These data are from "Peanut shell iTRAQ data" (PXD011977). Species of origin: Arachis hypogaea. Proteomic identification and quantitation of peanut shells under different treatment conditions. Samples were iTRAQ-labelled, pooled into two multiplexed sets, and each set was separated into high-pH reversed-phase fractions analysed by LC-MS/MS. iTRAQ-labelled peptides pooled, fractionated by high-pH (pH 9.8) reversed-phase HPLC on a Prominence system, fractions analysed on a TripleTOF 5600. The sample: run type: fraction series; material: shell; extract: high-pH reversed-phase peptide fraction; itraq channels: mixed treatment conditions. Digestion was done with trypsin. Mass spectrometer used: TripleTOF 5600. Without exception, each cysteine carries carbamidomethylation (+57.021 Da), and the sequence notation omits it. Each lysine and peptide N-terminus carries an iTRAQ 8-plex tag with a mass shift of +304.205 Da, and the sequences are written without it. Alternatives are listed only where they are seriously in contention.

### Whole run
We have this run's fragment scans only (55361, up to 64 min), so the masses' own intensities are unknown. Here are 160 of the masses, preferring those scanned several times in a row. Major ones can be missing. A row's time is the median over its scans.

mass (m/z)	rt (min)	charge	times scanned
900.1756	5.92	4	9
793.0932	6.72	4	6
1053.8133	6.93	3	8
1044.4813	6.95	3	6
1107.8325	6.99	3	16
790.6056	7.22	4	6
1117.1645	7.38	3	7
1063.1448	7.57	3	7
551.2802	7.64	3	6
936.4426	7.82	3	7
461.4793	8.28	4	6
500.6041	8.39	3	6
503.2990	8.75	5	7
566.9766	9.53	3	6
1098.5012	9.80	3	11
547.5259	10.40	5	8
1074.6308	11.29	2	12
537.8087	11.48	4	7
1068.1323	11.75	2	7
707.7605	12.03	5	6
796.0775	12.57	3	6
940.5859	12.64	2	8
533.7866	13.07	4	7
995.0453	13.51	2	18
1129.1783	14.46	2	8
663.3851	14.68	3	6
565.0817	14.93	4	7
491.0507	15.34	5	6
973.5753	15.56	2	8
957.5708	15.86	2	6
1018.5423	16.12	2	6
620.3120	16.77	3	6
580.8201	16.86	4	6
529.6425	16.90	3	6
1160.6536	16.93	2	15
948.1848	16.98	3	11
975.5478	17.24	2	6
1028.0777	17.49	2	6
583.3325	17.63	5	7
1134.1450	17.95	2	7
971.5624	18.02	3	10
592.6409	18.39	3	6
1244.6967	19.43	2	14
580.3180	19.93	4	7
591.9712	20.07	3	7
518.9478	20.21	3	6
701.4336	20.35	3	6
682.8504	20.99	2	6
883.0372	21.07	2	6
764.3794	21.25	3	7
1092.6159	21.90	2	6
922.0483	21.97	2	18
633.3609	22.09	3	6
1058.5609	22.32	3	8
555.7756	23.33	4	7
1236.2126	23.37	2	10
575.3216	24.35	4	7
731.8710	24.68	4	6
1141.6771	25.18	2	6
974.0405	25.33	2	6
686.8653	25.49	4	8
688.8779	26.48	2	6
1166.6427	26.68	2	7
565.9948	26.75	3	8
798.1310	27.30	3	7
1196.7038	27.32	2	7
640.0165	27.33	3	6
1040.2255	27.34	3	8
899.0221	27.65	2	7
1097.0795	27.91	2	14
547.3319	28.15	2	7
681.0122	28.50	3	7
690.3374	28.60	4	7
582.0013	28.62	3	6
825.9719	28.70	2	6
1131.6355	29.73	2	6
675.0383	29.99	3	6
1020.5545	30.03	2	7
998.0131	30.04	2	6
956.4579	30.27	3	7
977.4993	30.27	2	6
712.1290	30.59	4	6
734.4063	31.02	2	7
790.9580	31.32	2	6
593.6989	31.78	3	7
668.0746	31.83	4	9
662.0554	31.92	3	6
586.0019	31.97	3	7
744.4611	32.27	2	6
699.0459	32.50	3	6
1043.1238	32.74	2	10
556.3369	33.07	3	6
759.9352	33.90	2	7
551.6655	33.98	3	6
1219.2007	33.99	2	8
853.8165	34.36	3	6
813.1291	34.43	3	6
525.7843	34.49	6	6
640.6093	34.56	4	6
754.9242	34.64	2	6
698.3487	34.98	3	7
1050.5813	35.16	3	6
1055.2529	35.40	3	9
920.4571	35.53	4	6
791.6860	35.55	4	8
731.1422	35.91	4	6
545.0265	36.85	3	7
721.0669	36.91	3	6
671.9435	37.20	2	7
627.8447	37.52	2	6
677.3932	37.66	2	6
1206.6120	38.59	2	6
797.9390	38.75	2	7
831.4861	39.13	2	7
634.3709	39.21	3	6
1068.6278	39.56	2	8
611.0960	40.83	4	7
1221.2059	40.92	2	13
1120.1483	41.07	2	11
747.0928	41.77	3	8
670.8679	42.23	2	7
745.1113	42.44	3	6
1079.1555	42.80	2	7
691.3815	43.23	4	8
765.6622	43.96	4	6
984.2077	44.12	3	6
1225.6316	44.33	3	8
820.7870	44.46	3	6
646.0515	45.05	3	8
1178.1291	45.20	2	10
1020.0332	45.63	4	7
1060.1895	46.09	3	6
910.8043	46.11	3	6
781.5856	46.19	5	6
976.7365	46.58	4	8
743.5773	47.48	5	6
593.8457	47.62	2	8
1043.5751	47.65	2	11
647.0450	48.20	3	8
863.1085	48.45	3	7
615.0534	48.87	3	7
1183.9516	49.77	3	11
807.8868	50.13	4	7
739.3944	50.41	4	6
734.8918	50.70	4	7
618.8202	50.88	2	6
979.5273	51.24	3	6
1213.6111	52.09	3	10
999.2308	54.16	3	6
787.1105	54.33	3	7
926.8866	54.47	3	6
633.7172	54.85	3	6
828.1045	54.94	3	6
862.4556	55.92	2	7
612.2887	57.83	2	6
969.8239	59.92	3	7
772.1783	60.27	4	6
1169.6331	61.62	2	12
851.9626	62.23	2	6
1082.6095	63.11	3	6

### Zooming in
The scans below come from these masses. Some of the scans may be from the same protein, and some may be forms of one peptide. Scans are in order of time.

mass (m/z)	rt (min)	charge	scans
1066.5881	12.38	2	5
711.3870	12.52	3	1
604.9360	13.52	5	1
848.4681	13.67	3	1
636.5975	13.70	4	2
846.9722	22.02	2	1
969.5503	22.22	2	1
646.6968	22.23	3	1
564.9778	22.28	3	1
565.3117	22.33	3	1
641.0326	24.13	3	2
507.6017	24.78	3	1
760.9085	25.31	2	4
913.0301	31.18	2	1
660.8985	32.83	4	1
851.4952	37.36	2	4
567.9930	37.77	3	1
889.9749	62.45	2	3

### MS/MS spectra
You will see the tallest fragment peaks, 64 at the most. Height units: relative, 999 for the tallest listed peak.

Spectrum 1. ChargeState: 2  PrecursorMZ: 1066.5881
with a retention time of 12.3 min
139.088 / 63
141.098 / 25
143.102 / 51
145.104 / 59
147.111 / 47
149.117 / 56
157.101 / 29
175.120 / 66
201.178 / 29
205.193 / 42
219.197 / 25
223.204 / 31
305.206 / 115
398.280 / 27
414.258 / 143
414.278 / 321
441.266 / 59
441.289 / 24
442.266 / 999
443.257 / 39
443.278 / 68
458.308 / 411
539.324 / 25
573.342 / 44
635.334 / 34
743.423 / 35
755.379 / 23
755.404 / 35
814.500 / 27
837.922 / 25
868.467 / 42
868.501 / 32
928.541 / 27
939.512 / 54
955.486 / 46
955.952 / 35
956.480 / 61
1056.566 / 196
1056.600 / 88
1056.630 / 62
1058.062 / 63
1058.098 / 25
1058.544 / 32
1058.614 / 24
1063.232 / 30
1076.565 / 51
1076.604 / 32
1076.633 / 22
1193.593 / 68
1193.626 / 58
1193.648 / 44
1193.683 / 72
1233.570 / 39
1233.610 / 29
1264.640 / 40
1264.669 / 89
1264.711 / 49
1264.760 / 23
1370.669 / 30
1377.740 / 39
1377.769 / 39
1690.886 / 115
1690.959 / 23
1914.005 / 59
Match: HPSELAHGANAGLDIAVR
Assignment confidence: 99%
Other candidates: -
Protein: L-ascorbate peroxidase (Ahy_A03g016822, A0A445E4E5)
Peak identities: y1 (175.120) | y4 (458.308) | y5 (573.342) | y11 (1056.566) | y12 (1193.648) | y13 (1264.669) | y14 (1377.769) | y17 (1690.886) | b1 (442.266) | b2 (539.324) | b4 (755.404) | b5 (868.467) | b6 (939.512) | b7 (1076.565) | b14 2+ (837.922) | y4-NH3 (441.289) | a1 (414.278) | parent-NH3 2+ (1058.062)

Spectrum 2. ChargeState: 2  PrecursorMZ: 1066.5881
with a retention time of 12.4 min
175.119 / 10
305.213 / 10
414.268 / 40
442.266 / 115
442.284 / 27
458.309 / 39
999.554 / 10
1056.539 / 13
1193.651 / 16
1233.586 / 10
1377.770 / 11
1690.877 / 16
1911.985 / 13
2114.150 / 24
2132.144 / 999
The same precursor as scan 1 and at about the same time. Shared peaks include that scan's b1, y1, y4, y12, y14 and y17.
Match: HPSELAHGANAGLDIAVR
Assignment confidence: 90%
Other candidates: -
Protein: L-ascorbate peroxidase (Ahy_A03g016822, A0A445E4E5)
Peak identities: y1 (175.119) | y4 (458.309) | y10 (999.554) | y12 (1193.651) | y14 (1377.770) | y17 (1690.877) | b1 (442.266) | a1 (414.268) | parent (2132.144) | tag ion (305.213)

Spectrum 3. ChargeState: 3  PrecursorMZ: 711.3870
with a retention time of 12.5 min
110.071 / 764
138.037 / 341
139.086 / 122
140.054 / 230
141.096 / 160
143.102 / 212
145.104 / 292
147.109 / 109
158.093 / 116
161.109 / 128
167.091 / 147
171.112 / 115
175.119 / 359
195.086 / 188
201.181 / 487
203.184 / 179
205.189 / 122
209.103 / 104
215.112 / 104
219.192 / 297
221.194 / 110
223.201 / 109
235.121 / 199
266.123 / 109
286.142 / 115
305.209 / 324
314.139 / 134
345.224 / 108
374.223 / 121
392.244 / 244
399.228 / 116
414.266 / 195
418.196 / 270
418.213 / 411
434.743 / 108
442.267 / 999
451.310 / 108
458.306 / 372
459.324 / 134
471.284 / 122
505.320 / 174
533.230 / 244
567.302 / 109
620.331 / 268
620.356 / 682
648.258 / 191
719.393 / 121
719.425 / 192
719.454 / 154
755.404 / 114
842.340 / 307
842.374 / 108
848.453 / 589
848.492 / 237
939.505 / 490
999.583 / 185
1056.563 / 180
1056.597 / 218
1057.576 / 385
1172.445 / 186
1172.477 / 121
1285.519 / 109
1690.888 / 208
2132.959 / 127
Same neutral mass as scan 1, in a different charge state and at about the same time. Shared peaks include scan 1's b1, b4, b6, y1, y4, y11 and y17.
Match: HPSELAHGANAGLDIAVR
Assignment confidence: 99%
Other candidates: -
Protein: L-ascorbate peroxidase (Ahy_A03g016822, A0A445E4E5)
Peak identities: y1 (175.119) | y3 (345.224) | y4 (458.306) | y11 (1056.563) | y17 (1690.888) | b1 (442.267) | b4 (755.404) | b5 2+ (434.743) | b6 (939.505) | b8 2+ (567.302) | y1-NH3 (158.093) | y8-NH3 2+ (399.228) | internal AHG (266.123) | H immonium (110.071) | tag ion (305.209)

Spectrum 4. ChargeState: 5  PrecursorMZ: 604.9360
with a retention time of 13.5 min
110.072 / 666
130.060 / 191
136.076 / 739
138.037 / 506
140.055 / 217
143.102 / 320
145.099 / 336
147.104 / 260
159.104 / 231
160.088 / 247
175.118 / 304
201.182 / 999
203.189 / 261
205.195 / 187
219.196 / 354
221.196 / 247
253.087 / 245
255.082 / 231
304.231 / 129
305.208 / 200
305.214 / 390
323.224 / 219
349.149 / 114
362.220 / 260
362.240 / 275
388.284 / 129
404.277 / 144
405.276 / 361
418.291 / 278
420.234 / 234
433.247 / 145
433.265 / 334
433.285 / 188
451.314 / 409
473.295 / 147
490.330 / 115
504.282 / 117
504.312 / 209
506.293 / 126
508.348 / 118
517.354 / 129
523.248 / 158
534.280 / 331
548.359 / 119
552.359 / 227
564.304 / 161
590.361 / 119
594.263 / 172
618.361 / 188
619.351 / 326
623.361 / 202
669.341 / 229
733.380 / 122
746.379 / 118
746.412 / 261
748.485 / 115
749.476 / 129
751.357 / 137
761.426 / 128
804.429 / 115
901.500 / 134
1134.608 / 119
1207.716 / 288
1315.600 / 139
Match: GAANQYSSSDSGLLQGKPVTK
Assignment confidence: 90%
Other candidates: -
Protein: GBF-interacting protein 1 N-terminal domain-containing protein (Ahy_B03g061645, A0A444ZRL1)
Peak identities: y1 (451.314) | y2 (552.359) | y4 (748.485) | y18 5+ (504.282) | b1 (362.240) | b2 (433.265) | b3 (504.312) | b4 (618.361) | b5 (746.412) | a2 (405.276) | Y immonium (136.076) | tag ion (305.214)

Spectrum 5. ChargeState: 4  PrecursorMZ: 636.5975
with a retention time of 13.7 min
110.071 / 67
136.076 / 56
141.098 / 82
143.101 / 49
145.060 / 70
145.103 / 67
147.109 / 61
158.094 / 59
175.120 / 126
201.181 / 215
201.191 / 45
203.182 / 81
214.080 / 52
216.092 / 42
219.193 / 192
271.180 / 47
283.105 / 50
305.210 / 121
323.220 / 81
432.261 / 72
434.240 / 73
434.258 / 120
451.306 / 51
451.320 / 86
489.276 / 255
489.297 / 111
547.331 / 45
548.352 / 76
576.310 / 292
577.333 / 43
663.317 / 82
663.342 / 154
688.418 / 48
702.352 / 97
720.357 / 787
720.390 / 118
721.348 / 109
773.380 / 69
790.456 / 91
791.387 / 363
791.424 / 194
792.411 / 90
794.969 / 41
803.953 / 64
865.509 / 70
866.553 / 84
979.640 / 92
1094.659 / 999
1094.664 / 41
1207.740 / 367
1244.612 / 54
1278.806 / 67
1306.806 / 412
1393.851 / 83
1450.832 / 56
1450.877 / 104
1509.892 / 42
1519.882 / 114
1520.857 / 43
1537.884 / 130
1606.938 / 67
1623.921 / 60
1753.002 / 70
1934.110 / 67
Match: EKLDLVSGSSQAGSSGGSLR
Assignment confidence: 99%
Other candidates: -
Protein: Cytochrome b561 and DOMON domain-containing protein (Ahy_B04g069602, A0A444ZD24)
Peak identities: y1 (175.120) | y4 (432.261) | y5 (489.276) | y6 (576.310) | y7 (663.342) | y8 (720.357) | y9 (791.387) | b1 (434.258) | b2 (866.553) | b3 (979.640) | b4 (1094.664) | b5 (1207.740) | b6 (1306.806) | b7 (1393.851) | b8 (1450.877) | b9 (1537.884) | b11 (1753.002) | y1-NH3 (158.094) | y2-NH3 (271.180) | y8-H2O (702.352) | y9-H2O (773.380) | b7-H2O 2+ (688.418) | b9-H2O (1519.882) | b9-NH3 (1520.857) | b10-H2O (1606.938) | b10-H2O 2+ (803.953) | internal SG (145.060) | tag ion (305.210)

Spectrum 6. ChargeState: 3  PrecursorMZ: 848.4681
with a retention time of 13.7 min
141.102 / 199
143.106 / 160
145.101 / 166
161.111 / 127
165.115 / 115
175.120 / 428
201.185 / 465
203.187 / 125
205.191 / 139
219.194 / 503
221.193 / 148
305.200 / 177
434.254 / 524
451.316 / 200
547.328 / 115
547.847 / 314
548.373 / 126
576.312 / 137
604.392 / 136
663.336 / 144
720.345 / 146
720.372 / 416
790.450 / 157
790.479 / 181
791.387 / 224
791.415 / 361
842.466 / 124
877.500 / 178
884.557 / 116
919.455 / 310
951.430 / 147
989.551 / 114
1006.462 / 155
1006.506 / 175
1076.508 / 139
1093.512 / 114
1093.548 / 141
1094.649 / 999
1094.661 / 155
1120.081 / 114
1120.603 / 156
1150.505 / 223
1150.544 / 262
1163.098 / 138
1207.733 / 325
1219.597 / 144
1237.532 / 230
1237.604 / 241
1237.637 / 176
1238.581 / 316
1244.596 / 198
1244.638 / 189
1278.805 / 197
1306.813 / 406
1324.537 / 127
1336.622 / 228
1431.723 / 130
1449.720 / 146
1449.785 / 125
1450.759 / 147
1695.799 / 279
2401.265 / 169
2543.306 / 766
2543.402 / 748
The same neutral mass as scan 5, at another charge and at about the same time. Recurring here: that scan's b4, b5, b6, y1, y6, y7, y8 and y9.
Match: EKLDLVSGSSQAGSSGGSLR
Assignment confidence: 98%
Other candidates: -
Protein: Cytochrome b561 and DOMON domain-containing protein (Ahy_B04g069602, A0A444ZD24)
Peak identities: y1 (175.120) | y6 (576.312) | y7 (663.336) | y8 (720.372) | y9 (791.387) | y10 (919.455) | y11 (1006.506) | y12 (1093.512) | y13 (1150.544) | y15 (1336.622) | y16 (1449.720) | b1 (434.254) | b4 (1094.661) | b4 2+ (547.847) | b5 (1207.733) | b6 (1306.813) | y12-NH3 (1076.508) | y16-H2O (1431.723) | b18-NH3 2+ (1120.081) | parent-H2O 3+ (842.466)

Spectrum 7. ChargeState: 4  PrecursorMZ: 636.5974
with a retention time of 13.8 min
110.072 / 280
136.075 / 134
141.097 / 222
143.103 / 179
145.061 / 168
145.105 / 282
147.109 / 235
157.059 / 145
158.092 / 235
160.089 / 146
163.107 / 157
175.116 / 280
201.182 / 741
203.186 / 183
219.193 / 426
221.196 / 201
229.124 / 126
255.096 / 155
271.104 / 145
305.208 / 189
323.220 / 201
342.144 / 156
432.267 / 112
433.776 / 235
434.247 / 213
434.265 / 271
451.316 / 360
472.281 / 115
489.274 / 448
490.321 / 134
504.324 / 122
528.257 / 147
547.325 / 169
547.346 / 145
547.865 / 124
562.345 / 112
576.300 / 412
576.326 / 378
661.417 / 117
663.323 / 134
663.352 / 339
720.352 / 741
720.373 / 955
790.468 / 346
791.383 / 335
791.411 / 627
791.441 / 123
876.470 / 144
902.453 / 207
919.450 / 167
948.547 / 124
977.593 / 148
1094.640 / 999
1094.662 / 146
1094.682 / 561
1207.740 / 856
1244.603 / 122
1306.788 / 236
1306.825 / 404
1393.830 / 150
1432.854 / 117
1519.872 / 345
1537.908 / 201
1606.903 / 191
The same precursor as scan 5 and at about the same time. The peaks in common include scan 5's b6, b7, b9, y1, y5, y6, y7 and y8.
Match: EKLDLVSGSSQAGSSGGSLR
Assignment confidence: 99%
Other candidates: -
Protein: Cytochrome b561 and DOMON domain-containing protein (Ahy_B04g069602, A0A444ZD24)
Peak identities: y1 (175.116) | y5 (489.274) | y6 (576.300) | y7 (663.352) | y8 (720.373) | y9 (791.411) | y10 (919.450) | b1 (434.247) | b2 2+ (433.776) | b3 2+ (490.321) | b4 (1094.662) | b5 (1207.740) | b6 (1306.825) | b7 (1393.830) | b9 (1537.908) | y1-NH3 (158.092) | b8-H2O (1432.854) | b9-H2O (1519.872) | b10-H2O (1606.903) | internal KLD (661.417) | tag ion (305.208)

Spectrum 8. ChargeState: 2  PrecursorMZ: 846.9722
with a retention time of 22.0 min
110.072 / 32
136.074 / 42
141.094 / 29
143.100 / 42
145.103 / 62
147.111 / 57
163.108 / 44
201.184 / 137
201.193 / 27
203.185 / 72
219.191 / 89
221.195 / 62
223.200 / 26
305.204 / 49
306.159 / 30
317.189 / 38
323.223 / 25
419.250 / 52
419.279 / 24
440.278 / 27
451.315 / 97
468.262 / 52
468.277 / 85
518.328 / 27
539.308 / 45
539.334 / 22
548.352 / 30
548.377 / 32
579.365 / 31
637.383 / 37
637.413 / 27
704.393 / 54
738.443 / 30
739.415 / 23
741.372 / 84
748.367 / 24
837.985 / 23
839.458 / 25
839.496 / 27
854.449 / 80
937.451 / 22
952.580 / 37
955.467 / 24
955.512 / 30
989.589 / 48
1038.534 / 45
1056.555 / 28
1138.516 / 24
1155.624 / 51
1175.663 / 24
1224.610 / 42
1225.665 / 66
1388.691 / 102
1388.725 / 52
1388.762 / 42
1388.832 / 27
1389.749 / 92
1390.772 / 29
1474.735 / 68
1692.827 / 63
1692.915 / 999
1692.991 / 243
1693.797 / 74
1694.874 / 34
Match: YASDITTWK
Assignment confidence: 99%
Other candidates: -
Protein: SWIM-type domain-containing protein (Ahy_A04g017250, A0A445DAI2)
Peak identities: y1 (451.315) | y3 (738.443) | y4 (839.496) | y5 (952.580) | y8 (1225.665) | b1 (468.277) | b2 (539.308) | b4 (741.372) | b5 (854.449) | b6 (955.512) | b7 (1056.555) | b7-H2O (1038.534) | b8-H2O (1224.610) | a1 (440.278) | parent-H2O 2+ (837.985) | Y immonium (136.074)

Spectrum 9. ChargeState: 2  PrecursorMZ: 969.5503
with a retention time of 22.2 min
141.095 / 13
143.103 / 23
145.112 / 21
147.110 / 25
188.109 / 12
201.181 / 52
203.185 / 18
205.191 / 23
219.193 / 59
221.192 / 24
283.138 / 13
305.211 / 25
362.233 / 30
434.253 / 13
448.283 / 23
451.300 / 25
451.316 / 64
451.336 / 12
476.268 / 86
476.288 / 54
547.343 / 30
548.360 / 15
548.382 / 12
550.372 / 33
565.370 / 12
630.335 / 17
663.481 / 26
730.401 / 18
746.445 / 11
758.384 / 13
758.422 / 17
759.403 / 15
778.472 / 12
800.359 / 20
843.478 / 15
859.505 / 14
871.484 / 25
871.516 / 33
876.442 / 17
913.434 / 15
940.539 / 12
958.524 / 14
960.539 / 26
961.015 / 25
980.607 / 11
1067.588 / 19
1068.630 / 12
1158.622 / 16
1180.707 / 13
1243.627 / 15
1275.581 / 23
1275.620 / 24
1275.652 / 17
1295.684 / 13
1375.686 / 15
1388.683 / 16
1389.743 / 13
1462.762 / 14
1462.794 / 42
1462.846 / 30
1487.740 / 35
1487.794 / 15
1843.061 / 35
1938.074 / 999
Match: GNPGQISMADIVK
Assignment confidence: 99%
Other candidates: -
Protein: GBF-interacting protein 1 N-terminal domain-containing protein (Ahy_B03g061645, A0A444ZRL1)
Peak identities: y1 (451.316) | y3 (663.481) | y7 (1067.588) | y8 (1180.707) | y11 (1462.846) | b1 (362.233) | b2 (476.268) | b5 (758.422) | b6 (871.484) | b7 (958.524) | b10 (1275.620) | b12 (1487.794) | a2 (448.283) | parent-H2O 2+ (960.539) | tag ion (305.211)

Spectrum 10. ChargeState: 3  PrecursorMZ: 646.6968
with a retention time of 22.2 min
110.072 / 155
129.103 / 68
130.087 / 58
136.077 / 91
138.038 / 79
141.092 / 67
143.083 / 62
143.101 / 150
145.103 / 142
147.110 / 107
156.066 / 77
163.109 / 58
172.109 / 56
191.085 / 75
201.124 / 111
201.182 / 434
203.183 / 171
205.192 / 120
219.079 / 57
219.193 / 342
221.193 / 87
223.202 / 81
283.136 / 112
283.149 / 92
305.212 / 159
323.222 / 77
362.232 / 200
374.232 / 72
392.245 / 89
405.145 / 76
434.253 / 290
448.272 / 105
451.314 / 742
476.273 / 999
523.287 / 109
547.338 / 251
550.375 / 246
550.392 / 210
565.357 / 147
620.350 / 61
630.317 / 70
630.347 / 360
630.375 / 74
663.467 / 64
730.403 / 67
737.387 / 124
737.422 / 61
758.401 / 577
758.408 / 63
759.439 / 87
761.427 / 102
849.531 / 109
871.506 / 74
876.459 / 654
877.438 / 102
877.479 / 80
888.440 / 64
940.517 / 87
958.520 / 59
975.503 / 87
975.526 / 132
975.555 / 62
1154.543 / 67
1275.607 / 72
Same neutral mass as scan 9, at another charge and at about the same time. Recurring here: that scan's b1, b2, b5, b7, y1 and y3.
Match: GNPGQISMADIVK
Assignment confidence: 99%
Other candidates: -
Protein: GBF-interacting protein 1 N-terminal domain-containing protein (Ahy_B03g061645, A0A444ZRL1)
Peak identities: y1 (451.314) | y3 (663.467) | y5 (849.531) | b1 (362.232) | b2 (476.273) | b4 (630.347) | b5 (758.408) | b7 (958.520) | b7-H2O (940.517) | tag ion (305.212)

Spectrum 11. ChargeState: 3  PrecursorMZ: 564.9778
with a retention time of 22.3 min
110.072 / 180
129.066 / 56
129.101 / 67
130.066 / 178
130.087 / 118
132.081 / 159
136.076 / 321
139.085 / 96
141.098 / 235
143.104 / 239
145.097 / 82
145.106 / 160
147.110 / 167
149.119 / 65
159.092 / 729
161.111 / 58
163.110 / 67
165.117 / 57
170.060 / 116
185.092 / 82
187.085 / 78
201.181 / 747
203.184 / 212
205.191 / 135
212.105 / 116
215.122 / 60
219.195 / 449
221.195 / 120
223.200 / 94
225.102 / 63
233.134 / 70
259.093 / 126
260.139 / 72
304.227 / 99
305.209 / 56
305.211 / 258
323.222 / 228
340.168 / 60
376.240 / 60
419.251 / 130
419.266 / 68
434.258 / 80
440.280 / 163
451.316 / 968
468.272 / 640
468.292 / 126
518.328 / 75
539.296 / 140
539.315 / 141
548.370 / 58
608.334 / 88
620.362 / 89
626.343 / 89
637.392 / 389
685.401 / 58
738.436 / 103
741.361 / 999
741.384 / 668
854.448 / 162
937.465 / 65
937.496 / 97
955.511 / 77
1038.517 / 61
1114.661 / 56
Same neutral mass as scan 8, in a different charge state and at about the same time. Recurring here: that scan's b1, b2, b4, b5, b6, y1 and y3.
Match: YASDITTWK
Assignment confidence: 99%
Other candidates: -
Protein: SWIM-type domain-containing protein (Ahy_A04g017250, A0A445DAI2)
Peak identities: y1 (451.316) | y2 (637.392) | y3 (738.436) | b1 (468.272) | b2 (539.315) | b3 (626.343) | b4 (741.361) | b5 (854.448) | b6 (955.511) | y2-NH3 (620.362) | b3-H2O (608.334) | b6-H2O (937.496) | b7-H2O (1038.517) | a1 (440.280) | Y immonium (136.076) | W immonium (159.092) | tag ion (305.211)

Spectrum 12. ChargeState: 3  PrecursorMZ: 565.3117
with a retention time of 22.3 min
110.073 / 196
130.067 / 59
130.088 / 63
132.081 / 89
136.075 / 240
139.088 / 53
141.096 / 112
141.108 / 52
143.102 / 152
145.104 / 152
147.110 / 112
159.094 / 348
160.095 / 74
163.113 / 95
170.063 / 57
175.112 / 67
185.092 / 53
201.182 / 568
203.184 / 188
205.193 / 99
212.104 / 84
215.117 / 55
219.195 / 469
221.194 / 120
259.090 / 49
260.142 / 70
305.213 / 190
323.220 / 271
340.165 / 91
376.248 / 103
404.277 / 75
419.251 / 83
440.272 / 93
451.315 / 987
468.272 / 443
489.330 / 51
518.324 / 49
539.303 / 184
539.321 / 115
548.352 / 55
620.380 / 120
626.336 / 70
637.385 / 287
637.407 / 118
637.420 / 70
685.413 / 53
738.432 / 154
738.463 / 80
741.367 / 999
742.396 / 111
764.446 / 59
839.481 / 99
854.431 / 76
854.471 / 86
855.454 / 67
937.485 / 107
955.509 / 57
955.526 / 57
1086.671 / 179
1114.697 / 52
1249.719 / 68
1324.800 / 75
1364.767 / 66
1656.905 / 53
Match: YASDITTWK as its M+1 isotope
Assignment confidence: 99%
Other candidates: -
Protein: SWIM-type domain-containing protein (Ahy_A04g017250, A0A445DAI2)
Peak identities: y1 (451.315) | y2 (637.407) | y3 (738.432) | y4 (839.481) | b1 (468.272) | b2 (539.321) | b3 (626.336) | b4 (741.367) | b5 (854.471) | b6 (955.509) | y2-NH3 (620.380) | b6-H2O (937.485) | a1 (440.272) | Y immonium (136.075) | W immonium (159.094) | tag ion (305.213) | W immonium isotope (160.095)

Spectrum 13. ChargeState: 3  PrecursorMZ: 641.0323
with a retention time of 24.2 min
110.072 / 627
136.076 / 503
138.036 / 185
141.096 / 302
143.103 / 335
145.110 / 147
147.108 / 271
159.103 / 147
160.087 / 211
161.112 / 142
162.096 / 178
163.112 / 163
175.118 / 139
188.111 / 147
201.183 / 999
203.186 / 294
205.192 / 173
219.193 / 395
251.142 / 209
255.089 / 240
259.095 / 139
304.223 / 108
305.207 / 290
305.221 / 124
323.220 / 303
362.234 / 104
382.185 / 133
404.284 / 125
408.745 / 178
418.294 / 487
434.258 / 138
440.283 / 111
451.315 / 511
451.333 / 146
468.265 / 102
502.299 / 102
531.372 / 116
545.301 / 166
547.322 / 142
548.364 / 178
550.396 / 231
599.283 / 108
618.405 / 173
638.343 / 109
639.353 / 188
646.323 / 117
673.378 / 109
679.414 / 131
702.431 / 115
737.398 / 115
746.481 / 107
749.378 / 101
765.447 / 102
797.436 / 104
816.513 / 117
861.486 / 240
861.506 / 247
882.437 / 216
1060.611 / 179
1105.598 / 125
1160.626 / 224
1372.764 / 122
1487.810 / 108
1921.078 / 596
Match: LLSQDPFHEVK
Assignment confidence: 99%
Other candidates: -
Protein: GBF-interacting protein 1 N-terminal domain-containing protein (Ahy_B03g061645, A0A444ZRL1)
Peak identities: y1 (451.315) | y2 (550.396) | y3 (679.414) | y4 2+ (408.745) | y6 (1060.611) | b1 (418.294) | b2 (531.372) | b3 (618.405) | b4 (746.481) | b5 (861.506) | b7 (1105.598) | parent (1921.078) | internal PFH (382.185) | H immonium (110.072)

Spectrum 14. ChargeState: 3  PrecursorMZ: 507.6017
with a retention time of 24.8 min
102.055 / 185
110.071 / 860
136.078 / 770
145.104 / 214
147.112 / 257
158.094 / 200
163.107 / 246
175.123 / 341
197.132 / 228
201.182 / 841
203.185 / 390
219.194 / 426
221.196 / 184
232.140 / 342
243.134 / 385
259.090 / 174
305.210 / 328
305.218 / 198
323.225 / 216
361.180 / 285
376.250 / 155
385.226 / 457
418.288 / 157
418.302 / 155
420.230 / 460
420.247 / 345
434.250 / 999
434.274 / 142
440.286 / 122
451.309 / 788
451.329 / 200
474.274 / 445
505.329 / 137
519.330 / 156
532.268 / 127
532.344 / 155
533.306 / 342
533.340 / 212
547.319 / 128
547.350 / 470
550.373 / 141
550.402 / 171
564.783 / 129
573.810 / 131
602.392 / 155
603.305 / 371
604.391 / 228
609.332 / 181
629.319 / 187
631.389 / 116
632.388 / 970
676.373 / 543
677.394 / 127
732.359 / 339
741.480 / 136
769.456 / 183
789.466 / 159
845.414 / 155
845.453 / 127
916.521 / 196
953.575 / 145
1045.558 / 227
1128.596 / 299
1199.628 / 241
Match: EIELEELEGR
Assignment confidence: 99%
Other candidates: -
Protein: Small ribosomal subunit protein cS22 (Ahy_A08g040312, A0A445BZI1)
Peak identities: y2 (232.140) | y3 (361.180) | y4 (474.274) | y5 (603.305) | y6 (732.359) | b1 (434.250) | b3 (676.373) | b4 (789.466) | y1-NH3 (158.094) | E immonium (102.055) | tag ion (305.210)

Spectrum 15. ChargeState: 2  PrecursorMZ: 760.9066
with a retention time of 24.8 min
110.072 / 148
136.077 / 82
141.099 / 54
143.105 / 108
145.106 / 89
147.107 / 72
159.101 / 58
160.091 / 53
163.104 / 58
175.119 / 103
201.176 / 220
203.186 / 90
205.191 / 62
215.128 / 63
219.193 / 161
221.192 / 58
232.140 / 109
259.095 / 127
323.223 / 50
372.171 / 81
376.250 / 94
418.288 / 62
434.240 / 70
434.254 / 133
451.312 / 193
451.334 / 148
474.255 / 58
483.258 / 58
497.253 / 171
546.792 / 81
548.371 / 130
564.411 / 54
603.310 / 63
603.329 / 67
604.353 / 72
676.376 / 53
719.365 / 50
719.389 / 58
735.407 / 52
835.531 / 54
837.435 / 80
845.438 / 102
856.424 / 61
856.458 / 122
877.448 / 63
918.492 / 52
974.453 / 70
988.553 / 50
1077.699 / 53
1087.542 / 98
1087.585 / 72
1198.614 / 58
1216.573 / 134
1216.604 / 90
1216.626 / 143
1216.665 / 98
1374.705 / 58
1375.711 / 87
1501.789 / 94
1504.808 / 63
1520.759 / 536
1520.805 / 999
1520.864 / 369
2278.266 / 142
The same neutral mass as scan 14, at another charge and at about the same time. The peaks in common include scan 14's b1, b3, y2 and y5.
Match: EIELEELEGR
Assignment confidence: 90%
Other candidates: -
Protein: Small ribosomal subunit protein cS22 (Ahy_A08g040312, A0A445BZI1)
Peak identities: y1 (175.119) | y2 (232.140) | y5 (603.310) | y7 (845.438) | y9 (1087.542) | b1 (434.254) | b3 (676.376) | b5 (918.492) | parent (1520.805)

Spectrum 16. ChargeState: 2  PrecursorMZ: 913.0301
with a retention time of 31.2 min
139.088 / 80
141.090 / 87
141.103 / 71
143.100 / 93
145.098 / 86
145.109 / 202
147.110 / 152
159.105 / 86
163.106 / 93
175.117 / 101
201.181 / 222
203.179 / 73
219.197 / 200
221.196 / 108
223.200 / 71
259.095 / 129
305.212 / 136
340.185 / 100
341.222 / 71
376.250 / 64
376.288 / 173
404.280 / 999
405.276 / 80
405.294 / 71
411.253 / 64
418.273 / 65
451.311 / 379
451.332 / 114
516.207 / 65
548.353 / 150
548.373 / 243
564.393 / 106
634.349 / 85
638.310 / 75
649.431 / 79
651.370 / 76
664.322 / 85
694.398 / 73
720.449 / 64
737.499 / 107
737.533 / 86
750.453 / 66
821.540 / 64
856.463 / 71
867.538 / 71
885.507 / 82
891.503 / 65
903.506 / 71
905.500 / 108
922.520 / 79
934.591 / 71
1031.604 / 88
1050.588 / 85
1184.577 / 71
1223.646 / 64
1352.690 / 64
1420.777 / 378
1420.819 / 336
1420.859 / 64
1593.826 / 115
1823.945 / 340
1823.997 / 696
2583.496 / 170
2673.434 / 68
Match: VPIEVTMGELK as its M+1 isotope
Assignment confidence: 80%
Other candidates: -
Protein: SWIM-type domain-containing protein (Ahy_A04g017250, A0A445DAI2), if the peptide is right
Peak identities: y1 (451.311) | y2 (564.393) | y4 (750.453) | y10 (1420.777)

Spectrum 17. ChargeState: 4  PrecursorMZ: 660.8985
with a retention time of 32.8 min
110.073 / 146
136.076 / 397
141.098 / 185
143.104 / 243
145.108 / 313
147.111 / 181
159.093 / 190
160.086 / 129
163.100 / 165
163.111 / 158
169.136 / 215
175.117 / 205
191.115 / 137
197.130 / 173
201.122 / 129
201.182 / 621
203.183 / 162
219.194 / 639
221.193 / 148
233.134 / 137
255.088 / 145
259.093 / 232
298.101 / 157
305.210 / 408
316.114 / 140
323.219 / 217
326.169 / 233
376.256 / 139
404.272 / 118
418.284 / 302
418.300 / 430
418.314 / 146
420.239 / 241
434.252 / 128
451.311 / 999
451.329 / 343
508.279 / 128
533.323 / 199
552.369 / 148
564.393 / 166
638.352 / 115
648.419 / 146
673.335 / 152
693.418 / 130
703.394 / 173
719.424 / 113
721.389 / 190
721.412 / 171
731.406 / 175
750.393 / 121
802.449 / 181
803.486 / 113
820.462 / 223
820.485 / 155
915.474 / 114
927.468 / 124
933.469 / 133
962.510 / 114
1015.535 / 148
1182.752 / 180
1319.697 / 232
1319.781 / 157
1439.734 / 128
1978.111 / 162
Match: IDTSVPVEVTIGELKK
Assignment confidence: 90%
Other candidates: -
Protein: SWIM-type domain-containing protein (Ahy_A04g017250, A0A445DAI2)
Peak identities: y1 (451.311) | y5 (1182.752) | y6 2+ (648.419) | b1 (418.300) | b2 (533.323) | b4 (721.412) | b5 (820.462) | b4-H2O (703.394) | b5-H2O (802.449) | internal PVE (326.169) | tag ion (305.210)

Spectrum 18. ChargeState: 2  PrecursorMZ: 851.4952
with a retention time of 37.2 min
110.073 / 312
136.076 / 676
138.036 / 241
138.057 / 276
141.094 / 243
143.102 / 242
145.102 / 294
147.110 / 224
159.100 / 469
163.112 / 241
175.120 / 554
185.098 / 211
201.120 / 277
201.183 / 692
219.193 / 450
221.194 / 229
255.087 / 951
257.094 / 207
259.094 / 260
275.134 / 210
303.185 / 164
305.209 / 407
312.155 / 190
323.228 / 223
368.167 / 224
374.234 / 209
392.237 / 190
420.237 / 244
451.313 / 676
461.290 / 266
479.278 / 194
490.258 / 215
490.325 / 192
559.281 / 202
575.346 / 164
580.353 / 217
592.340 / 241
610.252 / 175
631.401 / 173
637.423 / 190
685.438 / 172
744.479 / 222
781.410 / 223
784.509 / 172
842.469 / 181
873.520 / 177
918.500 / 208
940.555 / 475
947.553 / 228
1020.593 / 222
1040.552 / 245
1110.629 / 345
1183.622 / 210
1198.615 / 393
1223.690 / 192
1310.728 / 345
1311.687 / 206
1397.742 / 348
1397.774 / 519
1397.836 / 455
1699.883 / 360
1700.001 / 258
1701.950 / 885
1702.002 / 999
Match: SSLYYVNLVAIR
Assignment confidence: 99%
Other candidates: -
Protein: Peptidase A1 domain-containing protein (Ahy_B08g090003, A0A444XZC8)
Peak identities: y1 (175.120) | y6 (685.438) | y7 (784.509) | y8 (947.553) | y9 (1110.629) | y10 (1223.690) | y11 (1310.728) | b1 (392.237) | b2 (479.278) | b5 (918.500) | b10-NH3 (1397.774) | Y immonium (136.076)

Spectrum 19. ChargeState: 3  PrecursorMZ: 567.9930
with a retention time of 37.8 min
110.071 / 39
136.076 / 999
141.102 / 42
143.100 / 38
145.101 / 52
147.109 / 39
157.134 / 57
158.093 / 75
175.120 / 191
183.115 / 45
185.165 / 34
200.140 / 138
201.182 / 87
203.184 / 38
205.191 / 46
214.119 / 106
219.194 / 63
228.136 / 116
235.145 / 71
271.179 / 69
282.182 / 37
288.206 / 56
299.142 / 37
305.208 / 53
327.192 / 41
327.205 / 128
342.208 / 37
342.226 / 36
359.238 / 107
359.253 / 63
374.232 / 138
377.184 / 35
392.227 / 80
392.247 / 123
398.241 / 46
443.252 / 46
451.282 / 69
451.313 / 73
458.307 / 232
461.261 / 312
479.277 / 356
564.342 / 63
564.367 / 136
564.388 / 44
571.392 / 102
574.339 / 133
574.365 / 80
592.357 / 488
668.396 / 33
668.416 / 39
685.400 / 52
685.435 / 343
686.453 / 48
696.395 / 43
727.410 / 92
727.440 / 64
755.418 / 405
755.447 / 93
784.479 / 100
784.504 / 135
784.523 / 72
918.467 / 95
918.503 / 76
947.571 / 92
Same neutral mass as scan 18, in a different charge state. The peaks in common include that scan's b1, b2, b5, y1, y6, y7 and y8.
Match: SSLYYVNLVAIR
Assignment confidence: 99%
Other candidates: -
Protein: Peptidase A1 domain-containing protein (Ahy_B08g090003, A0A444XZC8)
Peak identities: y1 (175.120) | y2 (288.206) | y3 (359.238) | y4 (458.307) | y5 (571.392) | y6 (685.435) | y7 (784.504) | y8 (947.571) | b1 (392.247) | b2 (479.277) | b3 (592.357) | b4 (755.418) | b5 (918.503) | y1-NH3 (158.093) | y2-NH3 (271.179) | y3-NH3 (342.208) | y6-NH3 (668.416) | b2-H2O (461.261) | b3-H2O (574.339) | a2 (451.282) | a3 (564.367) | internal NL-CO (200.140) | internal VN (214.119) | internal NL (228.136) | internal VNL (327.205) | internal YVN (377.184) | internal NLVA (398.241) | Y immonium (136.076)

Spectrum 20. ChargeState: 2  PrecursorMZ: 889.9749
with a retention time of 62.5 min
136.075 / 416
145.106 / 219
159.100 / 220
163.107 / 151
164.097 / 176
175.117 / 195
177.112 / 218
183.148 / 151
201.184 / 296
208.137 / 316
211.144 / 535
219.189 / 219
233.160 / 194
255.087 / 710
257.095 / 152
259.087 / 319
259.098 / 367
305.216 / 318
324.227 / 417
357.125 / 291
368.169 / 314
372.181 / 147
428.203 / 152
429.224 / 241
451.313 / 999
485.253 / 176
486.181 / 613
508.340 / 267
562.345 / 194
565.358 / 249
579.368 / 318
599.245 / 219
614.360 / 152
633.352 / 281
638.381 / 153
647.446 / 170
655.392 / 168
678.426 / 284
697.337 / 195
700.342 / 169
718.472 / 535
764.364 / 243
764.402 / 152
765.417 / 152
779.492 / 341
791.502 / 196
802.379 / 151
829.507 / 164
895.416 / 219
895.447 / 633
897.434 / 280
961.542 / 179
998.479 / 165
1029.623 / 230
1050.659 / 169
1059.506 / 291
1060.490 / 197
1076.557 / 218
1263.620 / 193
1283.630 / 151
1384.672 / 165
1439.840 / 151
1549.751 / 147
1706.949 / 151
Match: not identified

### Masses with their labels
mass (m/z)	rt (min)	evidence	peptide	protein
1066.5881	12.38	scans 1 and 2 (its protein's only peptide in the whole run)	HPSELAHGANAGLDIAVR	L-ascorbate peroxidase (A0A445E4E5) (rests on one peptide)
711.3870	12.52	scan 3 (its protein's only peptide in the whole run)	HPSELAHGANAGLDIAVR	L-ascorbate peroxidase (A0A445E4E5) (rests on one peptide)
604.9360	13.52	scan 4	GAANQYSSSDSGLLQGKPVTK	GBF-interacting protein 1 N-terminal domain-containing protein (A0A444ZRL1)
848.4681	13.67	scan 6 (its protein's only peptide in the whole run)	EKLDLVSGSSQAGSSGGSLR	Cytochrome b561 and DOMON domain-containing protein (A0A444ZD24) (rests on one peptide)
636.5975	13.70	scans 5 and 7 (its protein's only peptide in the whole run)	EKLDLVSGSSQAGSSGGSLR	Cytochrome b561 and DOMON domain-containing protein (A0A444ZD24) (rests on one peptide)
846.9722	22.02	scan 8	YASDITTWK	SWIM-type domain-containing protein (A0A445DAI2)
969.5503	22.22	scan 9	GNPGQISMADIVK	GBF-interacting protein 1 N-terminal domain-containing protein (A0A444ZRL1)
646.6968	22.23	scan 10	GNPGQISMADIVK	GBF-interacting protein 1 N-terminal domain-containing protein (A0A444ZRL1)
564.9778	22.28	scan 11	YASDITTWK	SWIM-type domain-containing protein (A0A445DAI2)
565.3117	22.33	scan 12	YASDITTWK as its M+1 isotope	SWIM-type domain-containing protein (A0A445DAI2)
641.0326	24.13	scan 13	LLSQDPFHEVK	GBF-interacting protein 1 N-terminal domain-containing protein (A0A444ZRL1)
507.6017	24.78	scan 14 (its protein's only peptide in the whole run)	EIELEELEGR	Small ribosomal subunit protein cS22 (A0A445BZI1) (rests on one peptide)
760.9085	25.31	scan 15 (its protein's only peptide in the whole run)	EIELEELEGR	Small ribosomal subunit protein cS22 (A0A445BZI1) (rests on one peptide)
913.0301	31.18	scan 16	VPIEVTMGELK as its M+1 isotope (uncertain)	SWIM-type domain-containing protein (A0A445DAI2), if the peptide is right
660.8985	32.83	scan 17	IDTSVPVEVTIGELKK	SWIM-type domain-containing protein (A0A445DAI2)
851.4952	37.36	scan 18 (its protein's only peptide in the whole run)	SSLYYVNLVAIR	Peptidase A1 domain-containing protein (A0A444XZC8) (rests on one peptide)
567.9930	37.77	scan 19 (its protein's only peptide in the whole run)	SSLYYVNLVAIR	Peptidase A1 domain-containing protein (A0A444XZC8) (rests on one peptide)
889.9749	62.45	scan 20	unlabelled	-

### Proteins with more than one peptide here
- Scans 4, 9, 10 and 13: 3 peptides of GBF-interacting protein 1 N-terminal domain-containing protein (Ahy_B03g061645, A0A444ZRL1). These scans cover residues 57-67, 108-128 and 193-205 of its 857 residues.
- Scans 8, 11, 12 and 17: 2 peptides of SWIM-type domain-containing protein (Ahy_A04g017250, A0A445DAI2). These scans cover residues 129-144 and 1033-1041 of its 2550 residues. Scan 16 may belong here too.